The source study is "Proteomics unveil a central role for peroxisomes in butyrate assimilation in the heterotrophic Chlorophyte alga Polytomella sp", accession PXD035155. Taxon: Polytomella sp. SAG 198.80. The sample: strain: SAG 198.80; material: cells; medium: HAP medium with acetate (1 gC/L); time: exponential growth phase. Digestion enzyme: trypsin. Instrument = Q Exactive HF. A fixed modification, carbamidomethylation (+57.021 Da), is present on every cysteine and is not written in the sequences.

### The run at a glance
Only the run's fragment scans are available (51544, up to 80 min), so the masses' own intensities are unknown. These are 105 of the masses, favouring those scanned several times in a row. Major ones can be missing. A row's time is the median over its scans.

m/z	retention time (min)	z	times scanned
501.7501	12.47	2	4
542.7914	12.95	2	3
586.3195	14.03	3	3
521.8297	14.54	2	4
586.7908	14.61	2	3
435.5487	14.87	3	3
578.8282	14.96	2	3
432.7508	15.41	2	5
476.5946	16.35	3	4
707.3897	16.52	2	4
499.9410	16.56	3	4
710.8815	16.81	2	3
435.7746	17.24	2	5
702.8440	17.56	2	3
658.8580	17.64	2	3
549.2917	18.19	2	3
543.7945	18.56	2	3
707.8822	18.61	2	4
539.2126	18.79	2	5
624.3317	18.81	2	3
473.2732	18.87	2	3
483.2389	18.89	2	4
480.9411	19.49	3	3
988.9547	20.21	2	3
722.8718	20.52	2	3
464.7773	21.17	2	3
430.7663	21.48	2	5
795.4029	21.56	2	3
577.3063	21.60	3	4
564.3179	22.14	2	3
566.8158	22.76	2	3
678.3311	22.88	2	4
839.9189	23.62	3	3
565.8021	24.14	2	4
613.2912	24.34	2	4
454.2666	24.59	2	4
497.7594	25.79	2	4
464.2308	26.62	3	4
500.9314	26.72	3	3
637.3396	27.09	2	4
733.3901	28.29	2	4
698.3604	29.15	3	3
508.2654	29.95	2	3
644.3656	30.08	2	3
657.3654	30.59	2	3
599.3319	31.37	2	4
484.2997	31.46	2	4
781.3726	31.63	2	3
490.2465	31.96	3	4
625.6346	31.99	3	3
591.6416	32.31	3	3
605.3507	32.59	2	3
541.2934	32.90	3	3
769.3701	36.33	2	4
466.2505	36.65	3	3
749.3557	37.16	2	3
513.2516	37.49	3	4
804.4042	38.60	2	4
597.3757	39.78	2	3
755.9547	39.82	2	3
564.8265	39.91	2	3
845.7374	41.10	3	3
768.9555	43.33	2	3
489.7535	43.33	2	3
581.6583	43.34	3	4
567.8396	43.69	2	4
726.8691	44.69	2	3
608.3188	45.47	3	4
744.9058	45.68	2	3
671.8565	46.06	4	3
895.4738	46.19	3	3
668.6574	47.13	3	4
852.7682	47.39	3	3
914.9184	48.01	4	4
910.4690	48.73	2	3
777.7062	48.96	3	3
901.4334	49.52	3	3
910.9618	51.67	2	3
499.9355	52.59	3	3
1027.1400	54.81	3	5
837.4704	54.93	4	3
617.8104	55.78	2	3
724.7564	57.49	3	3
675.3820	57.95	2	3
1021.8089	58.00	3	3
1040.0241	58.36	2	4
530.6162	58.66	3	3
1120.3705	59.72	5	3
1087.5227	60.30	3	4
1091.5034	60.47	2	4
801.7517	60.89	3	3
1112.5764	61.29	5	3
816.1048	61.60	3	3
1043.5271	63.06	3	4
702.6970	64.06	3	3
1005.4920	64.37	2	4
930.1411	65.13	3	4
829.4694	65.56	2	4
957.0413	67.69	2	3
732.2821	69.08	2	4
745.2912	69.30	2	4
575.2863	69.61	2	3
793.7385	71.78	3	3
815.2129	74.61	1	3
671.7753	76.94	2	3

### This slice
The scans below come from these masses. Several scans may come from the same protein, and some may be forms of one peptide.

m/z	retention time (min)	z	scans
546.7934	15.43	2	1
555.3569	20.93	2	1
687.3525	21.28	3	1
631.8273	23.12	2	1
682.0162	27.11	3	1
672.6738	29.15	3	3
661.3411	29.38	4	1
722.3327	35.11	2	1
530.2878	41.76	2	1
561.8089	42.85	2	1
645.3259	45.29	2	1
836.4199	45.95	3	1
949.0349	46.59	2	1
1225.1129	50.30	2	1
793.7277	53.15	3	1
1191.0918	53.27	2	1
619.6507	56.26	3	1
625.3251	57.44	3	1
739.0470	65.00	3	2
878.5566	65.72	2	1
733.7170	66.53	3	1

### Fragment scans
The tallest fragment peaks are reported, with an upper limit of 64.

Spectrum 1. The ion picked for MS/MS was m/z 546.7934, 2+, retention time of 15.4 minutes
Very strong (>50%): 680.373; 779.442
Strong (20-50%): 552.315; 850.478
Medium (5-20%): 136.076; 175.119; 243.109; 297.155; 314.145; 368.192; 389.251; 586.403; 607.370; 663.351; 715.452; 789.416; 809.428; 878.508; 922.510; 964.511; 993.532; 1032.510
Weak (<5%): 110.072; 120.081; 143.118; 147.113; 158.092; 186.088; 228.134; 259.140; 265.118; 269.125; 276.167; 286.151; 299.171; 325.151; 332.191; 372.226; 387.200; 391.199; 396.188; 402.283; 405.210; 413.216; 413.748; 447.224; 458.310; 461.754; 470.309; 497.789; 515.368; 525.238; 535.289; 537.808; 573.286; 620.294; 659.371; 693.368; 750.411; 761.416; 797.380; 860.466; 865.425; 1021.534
First choice: AGNAVQYITR (confidence 0.99)
Peak assignments:
- 680.37: y5
- 779.44: y6
- 850.48: y7
- 552.32: y4
- 663.35: y5-NH3
- 243.11: b3
- 314.15: b4
- 175.12: y1
- 389.25: y3
- 136.08: Y immonium
- 1021.53: y9
- 286.15: a4
- 276.17: y2
- 405.21: int. QYI
- 259.14: y2-NH3
- 158.09: y1-NH3
- 535.29: y4-NH3
- 396.19: b5-NH3
- 391.20: int. VQY
- 372.23: y3-NH3
- 299.17: int. AVQ
- 228.13: int. VQ
- 186.09: int. NA
- 413.22: b5
Looks chimeric with: GILSDHPVVR [z=2] - y4 470.31, y5 607.37, y7 809.43, y8 922.51

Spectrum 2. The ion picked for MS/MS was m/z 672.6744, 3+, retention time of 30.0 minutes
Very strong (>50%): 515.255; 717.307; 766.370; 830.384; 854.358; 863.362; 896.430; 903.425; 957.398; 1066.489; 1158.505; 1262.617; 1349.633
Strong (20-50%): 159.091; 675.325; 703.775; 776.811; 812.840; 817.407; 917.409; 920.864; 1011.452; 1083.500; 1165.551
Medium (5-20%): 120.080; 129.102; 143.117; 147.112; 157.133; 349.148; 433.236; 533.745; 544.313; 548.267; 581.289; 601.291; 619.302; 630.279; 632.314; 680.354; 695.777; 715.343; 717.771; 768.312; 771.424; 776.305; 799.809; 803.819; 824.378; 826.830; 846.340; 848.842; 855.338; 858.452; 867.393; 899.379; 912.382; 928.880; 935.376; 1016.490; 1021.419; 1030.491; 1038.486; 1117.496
First choice: GLQGPTISPVYHFAN[Deamidated]GAASK (confidence 0.98)
Peak assignments:
- 1262.62: y12
- 1349.63: y13
- 766.37: y8
- 903.43: y9
- 1066.49: y10
- 675.33: y13++
- 1165.55: y11
- 619.30: y7
- 433.24: y5
- 548.27: y6
- 533.75: y10++
- 601.29: y7-H2O
- 143.12: a2
- 129.10: y1-H2O
- 147.11: y1
- 120.08: F immonium

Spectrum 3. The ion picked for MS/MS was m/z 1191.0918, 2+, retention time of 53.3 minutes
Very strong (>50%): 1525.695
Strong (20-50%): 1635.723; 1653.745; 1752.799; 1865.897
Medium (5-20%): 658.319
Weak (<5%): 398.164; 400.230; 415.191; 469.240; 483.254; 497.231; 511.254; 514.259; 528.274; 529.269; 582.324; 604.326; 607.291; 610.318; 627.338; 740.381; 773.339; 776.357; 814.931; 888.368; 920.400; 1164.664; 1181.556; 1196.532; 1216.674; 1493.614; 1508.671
First choice: VGGSNVLVQPMTYIFDEEPQR via the M+2 peak (confidence 0.99)
Peak assignments:
- 1525.70: y12
- 1865.90: y15
- 1635.72: y13-H2O
- 1752.80: y14
- 1653.75: y13
- 658.32: y5
- 1508.67: y12-NH3
- 1181.56: prec-NH3++
- 920.40: y7
- 610.32: b7-NH3
- 1196.53: y9
- 415.19: b5
- 627.34: b7
- 514.26: b6
- 400.23: y3
- 773.34: y6
- 398.16: b5-NH3
- 497.23: b6-NH3
- 529.27: y4
- 511.25: y4-H2O

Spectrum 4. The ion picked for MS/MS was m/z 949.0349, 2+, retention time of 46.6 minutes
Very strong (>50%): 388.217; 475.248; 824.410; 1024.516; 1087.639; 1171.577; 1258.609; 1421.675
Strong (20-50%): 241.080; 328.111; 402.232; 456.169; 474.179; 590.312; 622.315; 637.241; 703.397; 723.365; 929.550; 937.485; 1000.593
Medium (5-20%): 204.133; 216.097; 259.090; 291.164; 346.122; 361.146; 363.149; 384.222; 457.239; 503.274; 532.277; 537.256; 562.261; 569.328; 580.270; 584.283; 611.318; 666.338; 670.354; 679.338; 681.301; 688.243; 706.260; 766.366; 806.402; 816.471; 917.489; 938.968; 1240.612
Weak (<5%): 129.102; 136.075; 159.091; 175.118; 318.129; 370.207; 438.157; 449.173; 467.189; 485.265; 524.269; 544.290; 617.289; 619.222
First choice: IVEGGGPSLSALILSTPTGK (confidence 0.90)
Peak assignments:
- 1087.64: y11
- 703.40: y7
- 402.23: y4
- 1000.59: y10
- 929.55: y9
- 590.31: y6
- 816.47: y8
- 679.34: b8-H2O
- 503.27: y5
- 384.22: y4-H2O
- 569.33: int. PSLSAL
- 204.13: y2
- 485.27: y5-H2O
- 129.10: y1-H2O

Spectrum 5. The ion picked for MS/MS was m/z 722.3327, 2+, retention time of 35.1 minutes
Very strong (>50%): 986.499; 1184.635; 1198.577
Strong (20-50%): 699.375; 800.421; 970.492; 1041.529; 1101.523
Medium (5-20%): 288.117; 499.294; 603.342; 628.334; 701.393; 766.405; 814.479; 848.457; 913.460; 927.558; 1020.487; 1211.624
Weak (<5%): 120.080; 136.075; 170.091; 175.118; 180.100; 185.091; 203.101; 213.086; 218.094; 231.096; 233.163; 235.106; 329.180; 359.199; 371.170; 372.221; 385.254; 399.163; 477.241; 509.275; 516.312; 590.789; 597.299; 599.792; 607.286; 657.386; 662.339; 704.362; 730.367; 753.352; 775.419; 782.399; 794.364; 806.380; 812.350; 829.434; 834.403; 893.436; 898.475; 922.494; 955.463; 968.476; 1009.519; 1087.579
First choice: NMPDWTAENPLR (confidence 0.99)
Peak assignments:
- 1198.58: y10
- 986.50: y8
- 1101.52: y9
- 800.42: y7
- 699.38: y6
- 628.33: y5
- 499.29: y4
- 213.09: int. PD
- 218.09: a2
- 385.25: y3
- 399.16: int. PDW
- 599.79: y10++
- 590.79: y10-H2O++
- 175.12: y1
- 185.09: int. PD-CO

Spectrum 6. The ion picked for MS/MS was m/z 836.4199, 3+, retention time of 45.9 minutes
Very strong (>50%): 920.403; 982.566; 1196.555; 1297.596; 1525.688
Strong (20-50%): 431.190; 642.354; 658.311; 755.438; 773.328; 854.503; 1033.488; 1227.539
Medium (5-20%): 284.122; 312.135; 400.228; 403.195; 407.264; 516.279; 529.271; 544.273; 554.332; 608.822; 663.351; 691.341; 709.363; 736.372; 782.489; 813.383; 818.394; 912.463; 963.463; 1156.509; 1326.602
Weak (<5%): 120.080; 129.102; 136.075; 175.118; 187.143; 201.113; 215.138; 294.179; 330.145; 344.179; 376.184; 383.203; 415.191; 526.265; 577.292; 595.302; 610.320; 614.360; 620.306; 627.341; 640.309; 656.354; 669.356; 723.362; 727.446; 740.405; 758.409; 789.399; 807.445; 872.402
First choice: KVGGSNVLVQPMTYIFDEEPQR (confidence 0.99)
Peak assignments:
- 920.40: y7
- 1525.69: y12
- 1297.60: y10
- 982.57: b10
- 1196.56: y9
- 1033.49: y8
- 755.44: b8
- 658.31: y5
- 854.50: b9
- 642.35: b7
- 400.23: y3
- 529.27: y4
- 312.14: int. PMT-H2O
- 383.20: y3-NH3
- 727.45: a8
- 614.36: a7
- 376.18: int. IFD
- 136.08: Y immonium
- 330.15: int. PMT
- 656.35: b13++
- 120.08: F immonium
- 175.12: y1

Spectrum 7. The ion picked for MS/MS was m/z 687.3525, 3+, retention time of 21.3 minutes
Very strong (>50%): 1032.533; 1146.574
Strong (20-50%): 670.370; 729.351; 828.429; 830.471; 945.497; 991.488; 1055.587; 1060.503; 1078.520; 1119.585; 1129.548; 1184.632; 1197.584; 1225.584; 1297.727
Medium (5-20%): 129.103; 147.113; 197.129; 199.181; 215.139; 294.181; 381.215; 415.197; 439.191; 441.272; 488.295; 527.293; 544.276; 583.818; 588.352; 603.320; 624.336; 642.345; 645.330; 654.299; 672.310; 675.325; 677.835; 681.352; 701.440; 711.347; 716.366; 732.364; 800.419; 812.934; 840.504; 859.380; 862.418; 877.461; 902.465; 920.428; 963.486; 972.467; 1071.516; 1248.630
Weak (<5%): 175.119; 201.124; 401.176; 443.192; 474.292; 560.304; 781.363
First choice: EIEGGNVLESQGM[Oxidation]LVANRK (confidence 0.90)
Peak assignments:
- 1055.59: y10-CH4SO
- 830.47: y7-NH3
- 1184.63: y11-CH4SO
- 1119.59: y10
- 1248.63: y11
- 488.30: y4
- 215.14: a2
- 681.35: y12++
- 840.50: y8-CH4SO
- 129.10: y1-H2O
- 294.18: y5++
- 147.11: y1
- 560.30: y10++

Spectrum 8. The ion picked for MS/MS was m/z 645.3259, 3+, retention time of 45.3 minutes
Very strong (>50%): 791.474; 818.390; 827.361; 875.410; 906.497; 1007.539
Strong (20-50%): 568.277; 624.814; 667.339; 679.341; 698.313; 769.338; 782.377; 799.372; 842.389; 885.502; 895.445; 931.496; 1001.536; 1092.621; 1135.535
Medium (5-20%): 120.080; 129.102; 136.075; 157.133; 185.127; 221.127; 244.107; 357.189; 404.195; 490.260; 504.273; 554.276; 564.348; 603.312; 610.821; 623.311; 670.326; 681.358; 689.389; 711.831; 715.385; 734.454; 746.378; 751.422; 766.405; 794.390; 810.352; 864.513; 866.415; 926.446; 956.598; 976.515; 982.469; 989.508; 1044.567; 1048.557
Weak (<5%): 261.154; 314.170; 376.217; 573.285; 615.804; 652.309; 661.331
First choice: EREPWEVTDGGLYLLR via the M+1 peak (confidence 0.90)
Peak assignments:
- 827.36: b6
- 1007.54: y9
- 791.47: y7
- 906.50: y8
- 799.37: a6
- 698.31: b5
- 564.35: y4
- 670.33: a5
- 926.45: b7
- 810.35: b6-NH3
- 136.08: Y immonium
- 734.45: y6
- 504.27: y9++

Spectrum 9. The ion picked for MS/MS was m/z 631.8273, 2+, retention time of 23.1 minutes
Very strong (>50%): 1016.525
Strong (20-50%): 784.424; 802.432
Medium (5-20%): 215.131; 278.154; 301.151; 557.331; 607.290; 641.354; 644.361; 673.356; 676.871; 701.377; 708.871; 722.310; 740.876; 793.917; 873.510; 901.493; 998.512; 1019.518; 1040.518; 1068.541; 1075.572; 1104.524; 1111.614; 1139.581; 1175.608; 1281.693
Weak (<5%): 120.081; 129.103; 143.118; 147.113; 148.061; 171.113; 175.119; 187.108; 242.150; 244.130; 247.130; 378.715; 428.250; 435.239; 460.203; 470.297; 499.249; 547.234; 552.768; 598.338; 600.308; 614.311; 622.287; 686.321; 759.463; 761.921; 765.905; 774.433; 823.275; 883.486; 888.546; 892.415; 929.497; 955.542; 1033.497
First choice: KLDLSSGTVDVE (confidence 0.99)
Peak assignments:
- 1016.53: b10
- 802.43: b8
- 784.42: b8-H2O
- 998.51: b10-H2O
- 901.49: b9
- 873.51: a9
- 701.38: b7
- 557.33: b5
- 644.36: b6
- 470.30: b4
- 148.06: y1
- 247.13: y2
- 883.49: b9-H2O
- 774.43: a8

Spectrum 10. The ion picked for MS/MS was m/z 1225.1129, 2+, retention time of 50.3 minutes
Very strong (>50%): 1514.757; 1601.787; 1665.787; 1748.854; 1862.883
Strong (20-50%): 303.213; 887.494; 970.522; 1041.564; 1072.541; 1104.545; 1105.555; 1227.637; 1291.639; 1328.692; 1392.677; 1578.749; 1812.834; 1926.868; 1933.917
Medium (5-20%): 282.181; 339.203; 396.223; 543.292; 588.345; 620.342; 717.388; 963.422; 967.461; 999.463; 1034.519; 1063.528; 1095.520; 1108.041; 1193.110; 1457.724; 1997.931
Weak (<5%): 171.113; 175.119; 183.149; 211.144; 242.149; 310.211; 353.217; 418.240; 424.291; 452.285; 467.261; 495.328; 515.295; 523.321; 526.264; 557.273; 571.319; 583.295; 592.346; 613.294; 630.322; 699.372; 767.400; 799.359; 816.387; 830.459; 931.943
First choice: no confident match

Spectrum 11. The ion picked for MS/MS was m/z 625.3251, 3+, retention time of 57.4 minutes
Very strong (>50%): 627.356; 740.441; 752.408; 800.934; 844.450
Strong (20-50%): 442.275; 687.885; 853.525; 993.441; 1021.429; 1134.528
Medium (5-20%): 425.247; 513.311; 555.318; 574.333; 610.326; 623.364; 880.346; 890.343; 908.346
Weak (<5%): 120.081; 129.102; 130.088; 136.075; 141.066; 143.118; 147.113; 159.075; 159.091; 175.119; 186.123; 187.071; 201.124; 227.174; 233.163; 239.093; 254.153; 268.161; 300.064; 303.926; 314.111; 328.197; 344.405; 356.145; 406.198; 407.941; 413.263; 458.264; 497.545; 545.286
First choice: GESPEEVASILLNAPGLR with a sodium ion in place of a proton (+21.982 Da) (unlocalised) (confidence 0.90)
Peak assignments:
- 800.93: y15++
- 627.36: y6
- 844.45: y16++
- 740.44: y7
- 752.41: y14++
- 687.89: y13++
- 993.44: a10
- 442.28: y4
- 853.53: y8
- 1021.43: b10
- 1134.53: b11
- 890.34: b9-H2O
- 908.35: b9
- 513.31: y5
- 610.33: y6-NH3
- 425.25: y4-NH3
- 175.12: y1
- 187.07: b2
- 159.08: a2
- 328.20: y3-NH3
- 201.12: int. SI
- 227.17: int. IL

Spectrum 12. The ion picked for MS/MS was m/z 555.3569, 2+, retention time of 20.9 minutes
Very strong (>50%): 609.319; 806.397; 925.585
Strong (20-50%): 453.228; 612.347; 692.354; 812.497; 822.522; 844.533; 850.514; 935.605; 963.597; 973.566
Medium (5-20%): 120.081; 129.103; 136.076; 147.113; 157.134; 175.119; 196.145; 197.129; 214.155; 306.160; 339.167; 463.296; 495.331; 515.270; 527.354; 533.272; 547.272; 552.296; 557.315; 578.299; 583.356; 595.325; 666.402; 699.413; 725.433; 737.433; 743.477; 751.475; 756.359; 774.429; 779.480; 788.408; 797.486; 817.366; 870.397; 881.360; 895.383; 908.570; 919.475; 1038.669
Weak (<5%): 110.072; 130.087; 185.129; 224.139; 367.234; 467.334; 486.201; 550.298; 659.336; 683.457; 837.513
First choice: ALLERPGLLK (confidence 0.99)
Peak assignments:
- 925.59: y8
- 935.61: a9
- 812.50: y7
- 850.51: b8
- 822.52: a8
- 963.60: b9
- 527.35: y5
- 157.13: a2
- 1038.67: y9
- 737.43: b7
- 147.11: y1
- 129.10: y1-H2O
- 463.30: y8++
- 583.36: b5
- 185.13: b2
- 683.46: y6
- 130.09: y1-NH3

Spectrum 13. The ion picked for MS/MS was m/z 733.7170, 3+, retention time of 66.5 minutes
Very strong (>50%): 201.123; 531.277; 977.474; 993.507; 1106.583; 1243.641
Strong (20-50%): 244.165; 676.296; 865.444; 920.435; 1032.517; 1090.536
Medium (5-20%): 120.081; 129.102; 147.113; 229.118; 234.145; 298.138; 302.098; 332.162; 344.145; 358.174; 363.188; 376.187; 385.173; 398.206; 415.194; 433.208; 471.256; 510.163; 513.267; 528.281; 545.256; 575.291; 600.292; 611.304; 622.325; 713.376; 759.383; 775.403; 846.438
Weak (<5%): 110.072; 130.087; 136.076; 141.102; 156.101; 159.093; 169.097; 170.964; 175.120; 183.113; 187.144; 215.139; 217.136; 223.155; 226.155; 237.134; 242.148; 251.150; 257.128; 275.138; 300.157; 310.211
First choice: DLDDALTLVHLFAMLPAESK (confidence 0.99)
Peak assignments:
- 531.28: y5
- 1243.64: y11
- 993.51: y9
- 201.12: a2
- 1106.58: y10
- 846.44: y8
- 775.40: y7
- 622.33: y11++
- 120.08: F immonium
- 229.12: b2
- 302.10: int. DDA
- 363.19: y3
- 298.14: int. PAE
- 513.27: y5-H2O
- 129.10: y1-H2O
- 234.15: y2
- 385.17: int. PAES
- 147.11: y1
- 344.15: b3
- 215.14: int. LT
- 110.07: H immonium
- 187.14: int. LT-CO
- 300.16: int. DAL
- 237.13: int. VH
- 223.16: int. HL-CO
- 251.15: int. HL
- 141.10: int. PA-CO
- 169.10: int. PA
- 130.09: y1-NH3

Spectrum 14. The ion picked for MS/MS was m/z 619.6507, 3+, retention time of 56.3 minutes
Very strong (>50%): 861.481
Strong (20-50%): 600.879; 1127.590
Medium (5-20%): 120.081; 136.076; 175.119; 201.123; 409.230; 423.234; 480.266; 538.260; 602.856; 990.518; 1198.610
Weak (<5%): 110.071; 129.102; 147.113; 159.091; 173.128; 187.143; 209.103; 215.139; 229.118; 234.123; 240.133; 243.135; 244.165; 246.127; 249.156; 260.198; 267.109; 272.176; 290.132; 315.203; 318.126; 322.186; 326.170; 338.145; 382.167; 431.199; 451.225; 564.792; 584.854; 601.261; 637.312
First choice: DIMWLAHEPLIDTFR (confidence 0.99)
Peak assignments:
- 861.48: y7
- 1127.59: y9
- 990.52: y8
- 1198.61: y10
- 201.12: a2
- 538.26: y4
- 423.23: y3
- 175.12: y1
- 120.08: F immonium
- 229.12: b2
- 322.19: y2
- 318.13: int. MW
- 290.13: int. MW-CO
- 338.15: int. AHE
- 267.11: int. HE
- 159.09: W immonium
- 209.10: int. AH
- 110.07: H immonium

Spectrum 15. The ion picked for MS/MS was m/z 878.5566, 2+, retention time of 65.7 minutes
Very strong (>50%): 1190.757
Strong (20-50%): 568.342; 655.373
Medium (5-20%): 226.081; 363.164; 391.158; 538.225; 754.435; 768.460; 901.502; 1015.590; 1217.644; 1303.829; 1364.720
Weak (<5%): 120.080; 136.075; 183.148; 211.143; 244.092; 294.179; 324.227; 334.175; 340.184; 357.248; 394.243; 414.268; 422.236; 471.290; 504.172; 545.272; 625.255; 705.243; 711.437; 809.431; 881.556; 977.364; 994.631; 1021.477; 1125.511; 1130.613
First choice: IEPLLPVLLGPLVINR (confidence 0.90)
Peak assignments:
- 1190.76: y11
- 768.46: y7
- 1303.83: y12
- 994.63: y9
- 881.56: y8
- 711.44: y6
- 324.23: int. PLL
- 340.18: b3

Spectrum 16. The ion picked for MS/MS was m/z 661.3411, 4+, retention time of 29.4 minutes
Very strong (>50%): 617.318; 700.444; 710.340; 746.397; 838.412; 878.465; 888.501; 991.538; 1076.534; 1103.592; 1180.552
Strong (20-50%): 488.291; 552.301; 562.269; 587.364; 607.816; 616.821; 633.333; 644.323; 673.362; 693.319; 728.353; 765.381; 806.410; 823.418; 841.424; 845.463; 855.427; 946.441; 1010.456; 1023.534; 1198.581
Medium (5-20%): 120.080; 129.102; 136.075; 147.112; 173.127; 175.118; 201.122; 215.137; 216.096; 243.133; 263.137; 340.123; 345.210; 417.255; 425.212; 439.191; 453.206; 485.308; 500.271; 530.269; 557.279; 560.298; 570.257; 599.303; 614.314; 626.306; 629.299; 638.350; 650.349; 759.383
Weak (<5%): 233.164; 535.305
First choice: ENNLKEIEGGNVLESQGMLVANRK (confidence 0.99)
Peak assignments:
- 888.50: y8
- 1103.59: y10
- 700.44: y6
- 1180.55: b11-H2O
- 617.32: y11++ M+1
- 710.34: b6-H2O
- 673.36: y12++
- 488.29: y4
- 587.36: y5
- 616.82: y11++
- 607.82: y11-H2O++
- 728.35: b6
- 552.30: y10++
- 823.42: b7-H2O
- 129.10: y1-H2O
- 500.27: y9-NH3++
- 340.12: b3-H2O
- 453.21: b4-H2O
- 147.11: y1
- 417.26: y3
- 243.13: int. EI
- 215.14: int. EI-CO
- 216.10: a2

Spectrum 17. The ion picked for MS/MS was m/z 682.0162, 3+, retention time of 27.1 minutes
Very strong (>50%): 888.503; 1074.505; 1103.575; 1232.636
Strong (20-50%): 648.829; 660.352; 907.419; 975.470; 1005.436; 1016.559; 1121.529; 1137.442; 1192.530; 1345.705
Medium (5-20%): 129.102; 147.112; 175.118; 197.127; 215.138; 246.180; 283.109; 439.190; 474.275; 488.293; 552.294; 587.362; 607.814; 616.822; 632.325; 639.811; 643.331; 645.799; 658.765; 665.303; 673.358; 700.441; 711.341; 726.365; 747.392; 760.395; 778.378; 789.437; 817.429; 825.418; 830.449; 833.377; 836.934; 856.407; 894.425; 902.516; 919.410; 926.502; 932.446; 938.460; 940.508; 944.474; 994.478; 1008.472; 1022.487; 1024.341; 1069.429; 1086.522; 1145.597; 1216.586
Compared with scan 7, this peptide measures about 16.01 Da lighter. Recurring here: that scan's y1 and y4. Shifted by that mass, divided by the ion's charge: scan 7's y10 to 1103.58, y10++ to 552.29, y11 to 1232.64, y12++ to 673.36.
First choice: EIEGGNVLESQGMLVANRK (confidence 0.99)
Peak assignments:
- 1103.58: y10
- 1232.64: y11
- 888.50: y8
- 1345.71: y12
- 1016.56: y9
- 673.36: y12++
- 215.14: a2
- 587.36: y5
- 488.29: y4
- 552.29: y10++
- 700.44: y6
- 836.93: y16++
- 607.81: y11-H2O++
- 616.82: y11++
- 147.11: y1
- 129.10: y1-H2O

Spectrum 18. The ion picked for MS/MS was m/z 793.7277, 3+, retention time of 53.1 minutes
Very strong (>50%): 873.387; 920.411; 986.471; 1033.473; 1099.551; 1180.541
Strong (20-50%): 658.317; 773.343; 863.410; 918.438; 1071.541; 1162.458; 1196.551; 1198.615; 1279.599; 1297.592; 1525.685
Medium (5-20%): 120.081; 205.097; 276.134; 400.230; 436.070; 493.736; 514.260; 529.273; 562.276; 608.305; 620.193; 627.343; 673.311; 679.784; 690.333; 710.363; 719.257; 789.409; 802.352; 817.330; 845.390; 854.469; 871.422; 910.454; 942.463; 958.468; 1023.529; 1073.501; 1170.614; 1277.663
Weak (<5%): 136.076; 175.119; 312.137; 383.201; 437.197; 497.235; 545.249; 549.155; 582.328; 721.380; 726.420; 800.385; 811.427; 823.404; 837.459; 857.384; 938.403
Against scan 6, the neutral mass is about 128.08 Da lighter. Shared peaks include scan 6's y1, y3, y4, y5, y7, y9, y10 and y12. Moved by the same mass: that scan's b9 to 726.42 (b8 here), b10 to 854.47 (b9 here).
First choice: VGGSNVLVQPMTYIFDEEPQR (confidence 0.99)
Peak assignments:
- 920.41: y7
- 1279.60: y10-H2O
- 1525.69: y12
- 1297.59: y10
- 773.34: y6
- 1196.55: y9
- 658.32: y5
- 400.23: y3
- 854.47: b9
- 529.27: y4
- 514.26: b6
- 120.08: F immonium
- 627.34: b7
- 726.42: b8
- 837.46: b9-NH3
- 383.20: y3-NH3
- 175.12: y1
- 136.08: Y immonium
- 497.24: b6-NH3

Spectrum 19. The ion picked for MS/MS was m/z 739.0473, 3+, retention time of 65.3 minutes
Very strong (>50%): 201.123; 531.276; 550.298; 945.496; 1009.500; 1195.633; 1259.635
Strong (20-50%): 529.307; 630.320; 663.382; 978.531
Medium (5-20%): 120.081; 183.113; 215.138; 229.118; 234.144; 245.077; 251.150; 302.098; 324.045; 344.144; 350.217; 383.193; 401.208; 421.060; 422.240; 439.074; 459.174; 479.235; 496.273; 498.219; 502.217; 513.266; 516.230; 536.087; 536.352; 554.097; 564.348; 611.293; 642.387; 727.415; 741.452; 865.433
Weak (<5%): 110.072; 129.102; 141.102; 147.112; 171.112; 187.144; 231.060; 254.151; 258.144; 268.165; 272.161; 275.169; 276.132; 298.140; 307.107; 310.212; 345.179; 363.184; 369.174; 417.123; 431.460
Against scan 13, the neutral mass is about 15.99 Da heavier. Shared peaks include scan 13's b2, b3, y1, y2, y3 and y5. Shifted by that mass, divided by the ion's charge: that scan's y9 to 1009.50, y11 to 1259.64, y11++ to 630.32.
First choice: DLDDALTLVHLFAM[Oxidation]LPAESK (confidence 0.90)
Peak assignments:
- 1009.50: y9
- 531.28: y5
- 201.12: a2
- 1259.64: y11
- 945.50: y9-CH4SO
- 630.32: y11++
- 229.12: b2
- 513.27: y5-H2O
- 302.10: int. DDA
- 234.14: y2
- 344.14: b3
- 459.17: b4
- 350.22: int. LVH
- 120.08: F immonium
- 479.24: int. LFAM[Oxidation]
- 251.15: int. HL
- 215.14: int. LT
- 298.14: int. PAE
- 345.18: y3-H2O
- 147.11: y1
- 129.10: y1-H2O
- 231.06: int. DD
- 110.07: H immonium
- 187.14: int. LT-CO
- 363.18: y3

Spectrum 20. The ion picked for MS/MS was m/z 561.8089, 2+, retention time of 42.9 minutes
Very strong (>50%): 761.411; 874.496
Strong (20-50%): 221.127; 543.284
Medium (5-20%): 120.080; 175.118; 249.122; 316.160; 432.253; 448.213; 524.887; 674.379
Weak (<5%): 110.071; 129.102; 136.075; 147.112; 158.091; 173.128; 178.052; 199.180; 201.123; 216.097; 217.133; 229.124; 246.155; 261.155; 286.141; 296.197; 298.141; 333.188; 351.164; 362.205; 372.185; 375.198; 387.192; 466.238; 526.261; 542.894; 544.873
First choice: TFLSLLGSER (confidence 0.99)
Peak assignments:
- 874.50: y8
- 761.41: y7
- 543.28: y5-H2O
- 221.13: a2
- 674.38: y6
- 448.21: y4
- 175.12: y1
- 249.12: b2
- 120.08: F immonium
- 158.09: y1-NH3
- 201.12: int. LS
- 173.13: int. LS-CO
- 362.21: b3

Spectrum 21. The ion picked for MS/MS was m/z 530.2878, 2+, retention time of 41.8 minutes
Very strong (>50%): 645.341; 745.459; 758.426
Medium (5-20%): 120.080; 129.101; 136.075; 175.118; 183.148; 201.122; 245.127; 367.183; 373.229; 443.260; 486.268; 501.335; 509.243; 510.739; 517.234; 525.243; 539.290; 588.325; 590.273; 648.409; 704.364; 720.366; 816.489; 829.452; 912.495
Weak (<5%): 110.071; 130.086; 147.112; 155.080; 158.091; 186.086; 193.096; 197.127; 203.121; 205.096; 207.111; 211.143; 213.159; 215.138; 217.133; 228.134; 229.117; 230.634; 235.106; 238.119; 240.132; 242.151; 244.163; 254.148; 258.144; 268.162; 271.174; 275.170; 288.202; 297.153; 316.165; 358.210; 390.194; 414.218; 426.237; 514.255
First choice: FGPLGWNIR (confidence 0.99)
Peak assignments:
- 645.34: y5
- 758.43: y6
- 120.08: F immonium
- 912.50: y8
- 588.33: y4
- 175.12: y1
- 183.15: int. PL-CO
- 268.16: int. GPL
- 228.13: int. NI
- 155.08: int. GP
- 288.20: y2
- 205.10: b2
- 211.14: int. PL
- 158.09: y1-NH3
- 271.17: y2-NH3

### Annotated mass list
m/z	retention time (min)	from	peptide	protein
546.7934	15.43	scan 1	AGNAVQYITR	Pescadillo homolog (A0A7S0VIV9)
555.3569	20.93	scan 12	ALLERPGLLK	ATP phosphoribosyltransferase (A0A7S0VXH2)
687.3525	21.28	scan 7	EIEGGNVLESQGM[Oxidation]LVANRK	ATP phosphoribosyltransferase (A0A7S0VXH2)
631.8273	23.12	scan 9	KLDLSSGTVDVE	ATP phosphoribosyltransferase (A0A7S0VXH2)
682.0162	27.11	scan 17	EIEGGNVLESQGMLVANRK	ATP phosphoribosyltransferase (A0A7S0VXH2)
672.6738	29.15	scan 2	GLQGPTISPVYHFAN[Deamidated]GAASK	ATP phosphoribosyltransferase (A0A7S0VXH2)
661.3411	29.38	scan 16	ENNLKEIEGGNVLESQGMLVANRK	ATP phosphoribosyltransferase (A0A7S0VXH2)
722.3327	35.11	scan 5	NMPDWTAENPLR	ATP phosphoribosyltransferase (A0A7S0VXH2)
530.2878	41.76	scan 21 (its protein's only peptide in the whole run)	FGPLGWNIR	Dynein heavy chain (A0A7S0YN98) (rests on one peptide)
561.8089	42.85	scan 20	TFLSLLGSER	TOG domain-containing protein (A0A7S0VRT2)
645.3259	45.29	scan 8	EREPWEVTDGGLYLLR via the M+1 peak	TOG domain-containing protein (A0A7S0VRT2)
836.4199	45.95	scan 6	KVGGSNVLVQPMTYIFDEEPQR	ATP phosphoribosyltransferase (A0A7S0VXH2)
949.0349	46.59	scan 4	IVEGGGPSLSALILSTPTGK	TOG domain-containing protein (A0A7S0VRT2)
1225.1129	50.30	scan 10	not assigned	-
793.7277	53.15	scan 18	VGGSNVLVQPMTYIFDEEPQR	ATP phosphoribosyltransferase (A0A7S0VXH2)
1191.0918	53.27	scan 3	VGGSNVLVQPMTYIFDEEPQR via the M+2 peak	ATP phosphoribosyltransferase (A0A7S0VXH2)
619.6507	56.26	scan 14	DIMWLAHEPLIDTFR	Pescadillo homolog (A0A7S0VIV9)
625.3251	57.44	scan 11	GESPEEVASILLNAPGLR + a sodium ion in place of a proton (+21.982 Da) (site open)	ATP phosphoribosyltransferase (A0A7S0VXH2)
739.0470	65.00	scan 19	DLDDALTLVHLFAM[Oxidation]LPAESK	Pescadillo homolog (A0A7S0VIV9)
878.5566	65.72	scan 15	IEPLLPVLLGPLVINR	TOG domain-containing protein (A0A7S0VRT2)
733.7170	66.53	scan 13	DLDDALTLVHLFAMLPAESK	Pescadillo homolog (A0A7S0VIV9)

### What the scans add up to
- Scans 1, 13, 14 and 19: 3 peptides of Pescadillo homolog (PPAR00522_LOCUS20480, A0A7S0VIV9, Polytomella parva). These scans cover residues 10-19, 63-77 and 127-146 of its 379 residues.
- Scans 2, 3, 5, 6, 7, 9, 11, 12, 16, 17 and 18: 9 peptides of ATP phosphoribosyltransferase (PPAR00522_LOCUS22255, A0A7S0VXH2, Polytomella parva). These scans cover residues 172-183, 237-270, 297-334, 369-390 and 397-408 of its 408 residues.
- Scans 4, 8, 15 and 20: 4 peptides of TOG domain-containing protein (PPAR00522_LOCUS19826, A0A7S0VRT2, Polytomella parva). These scans cover residues 84-103, 173-198 and 460-475 of its 548 residues.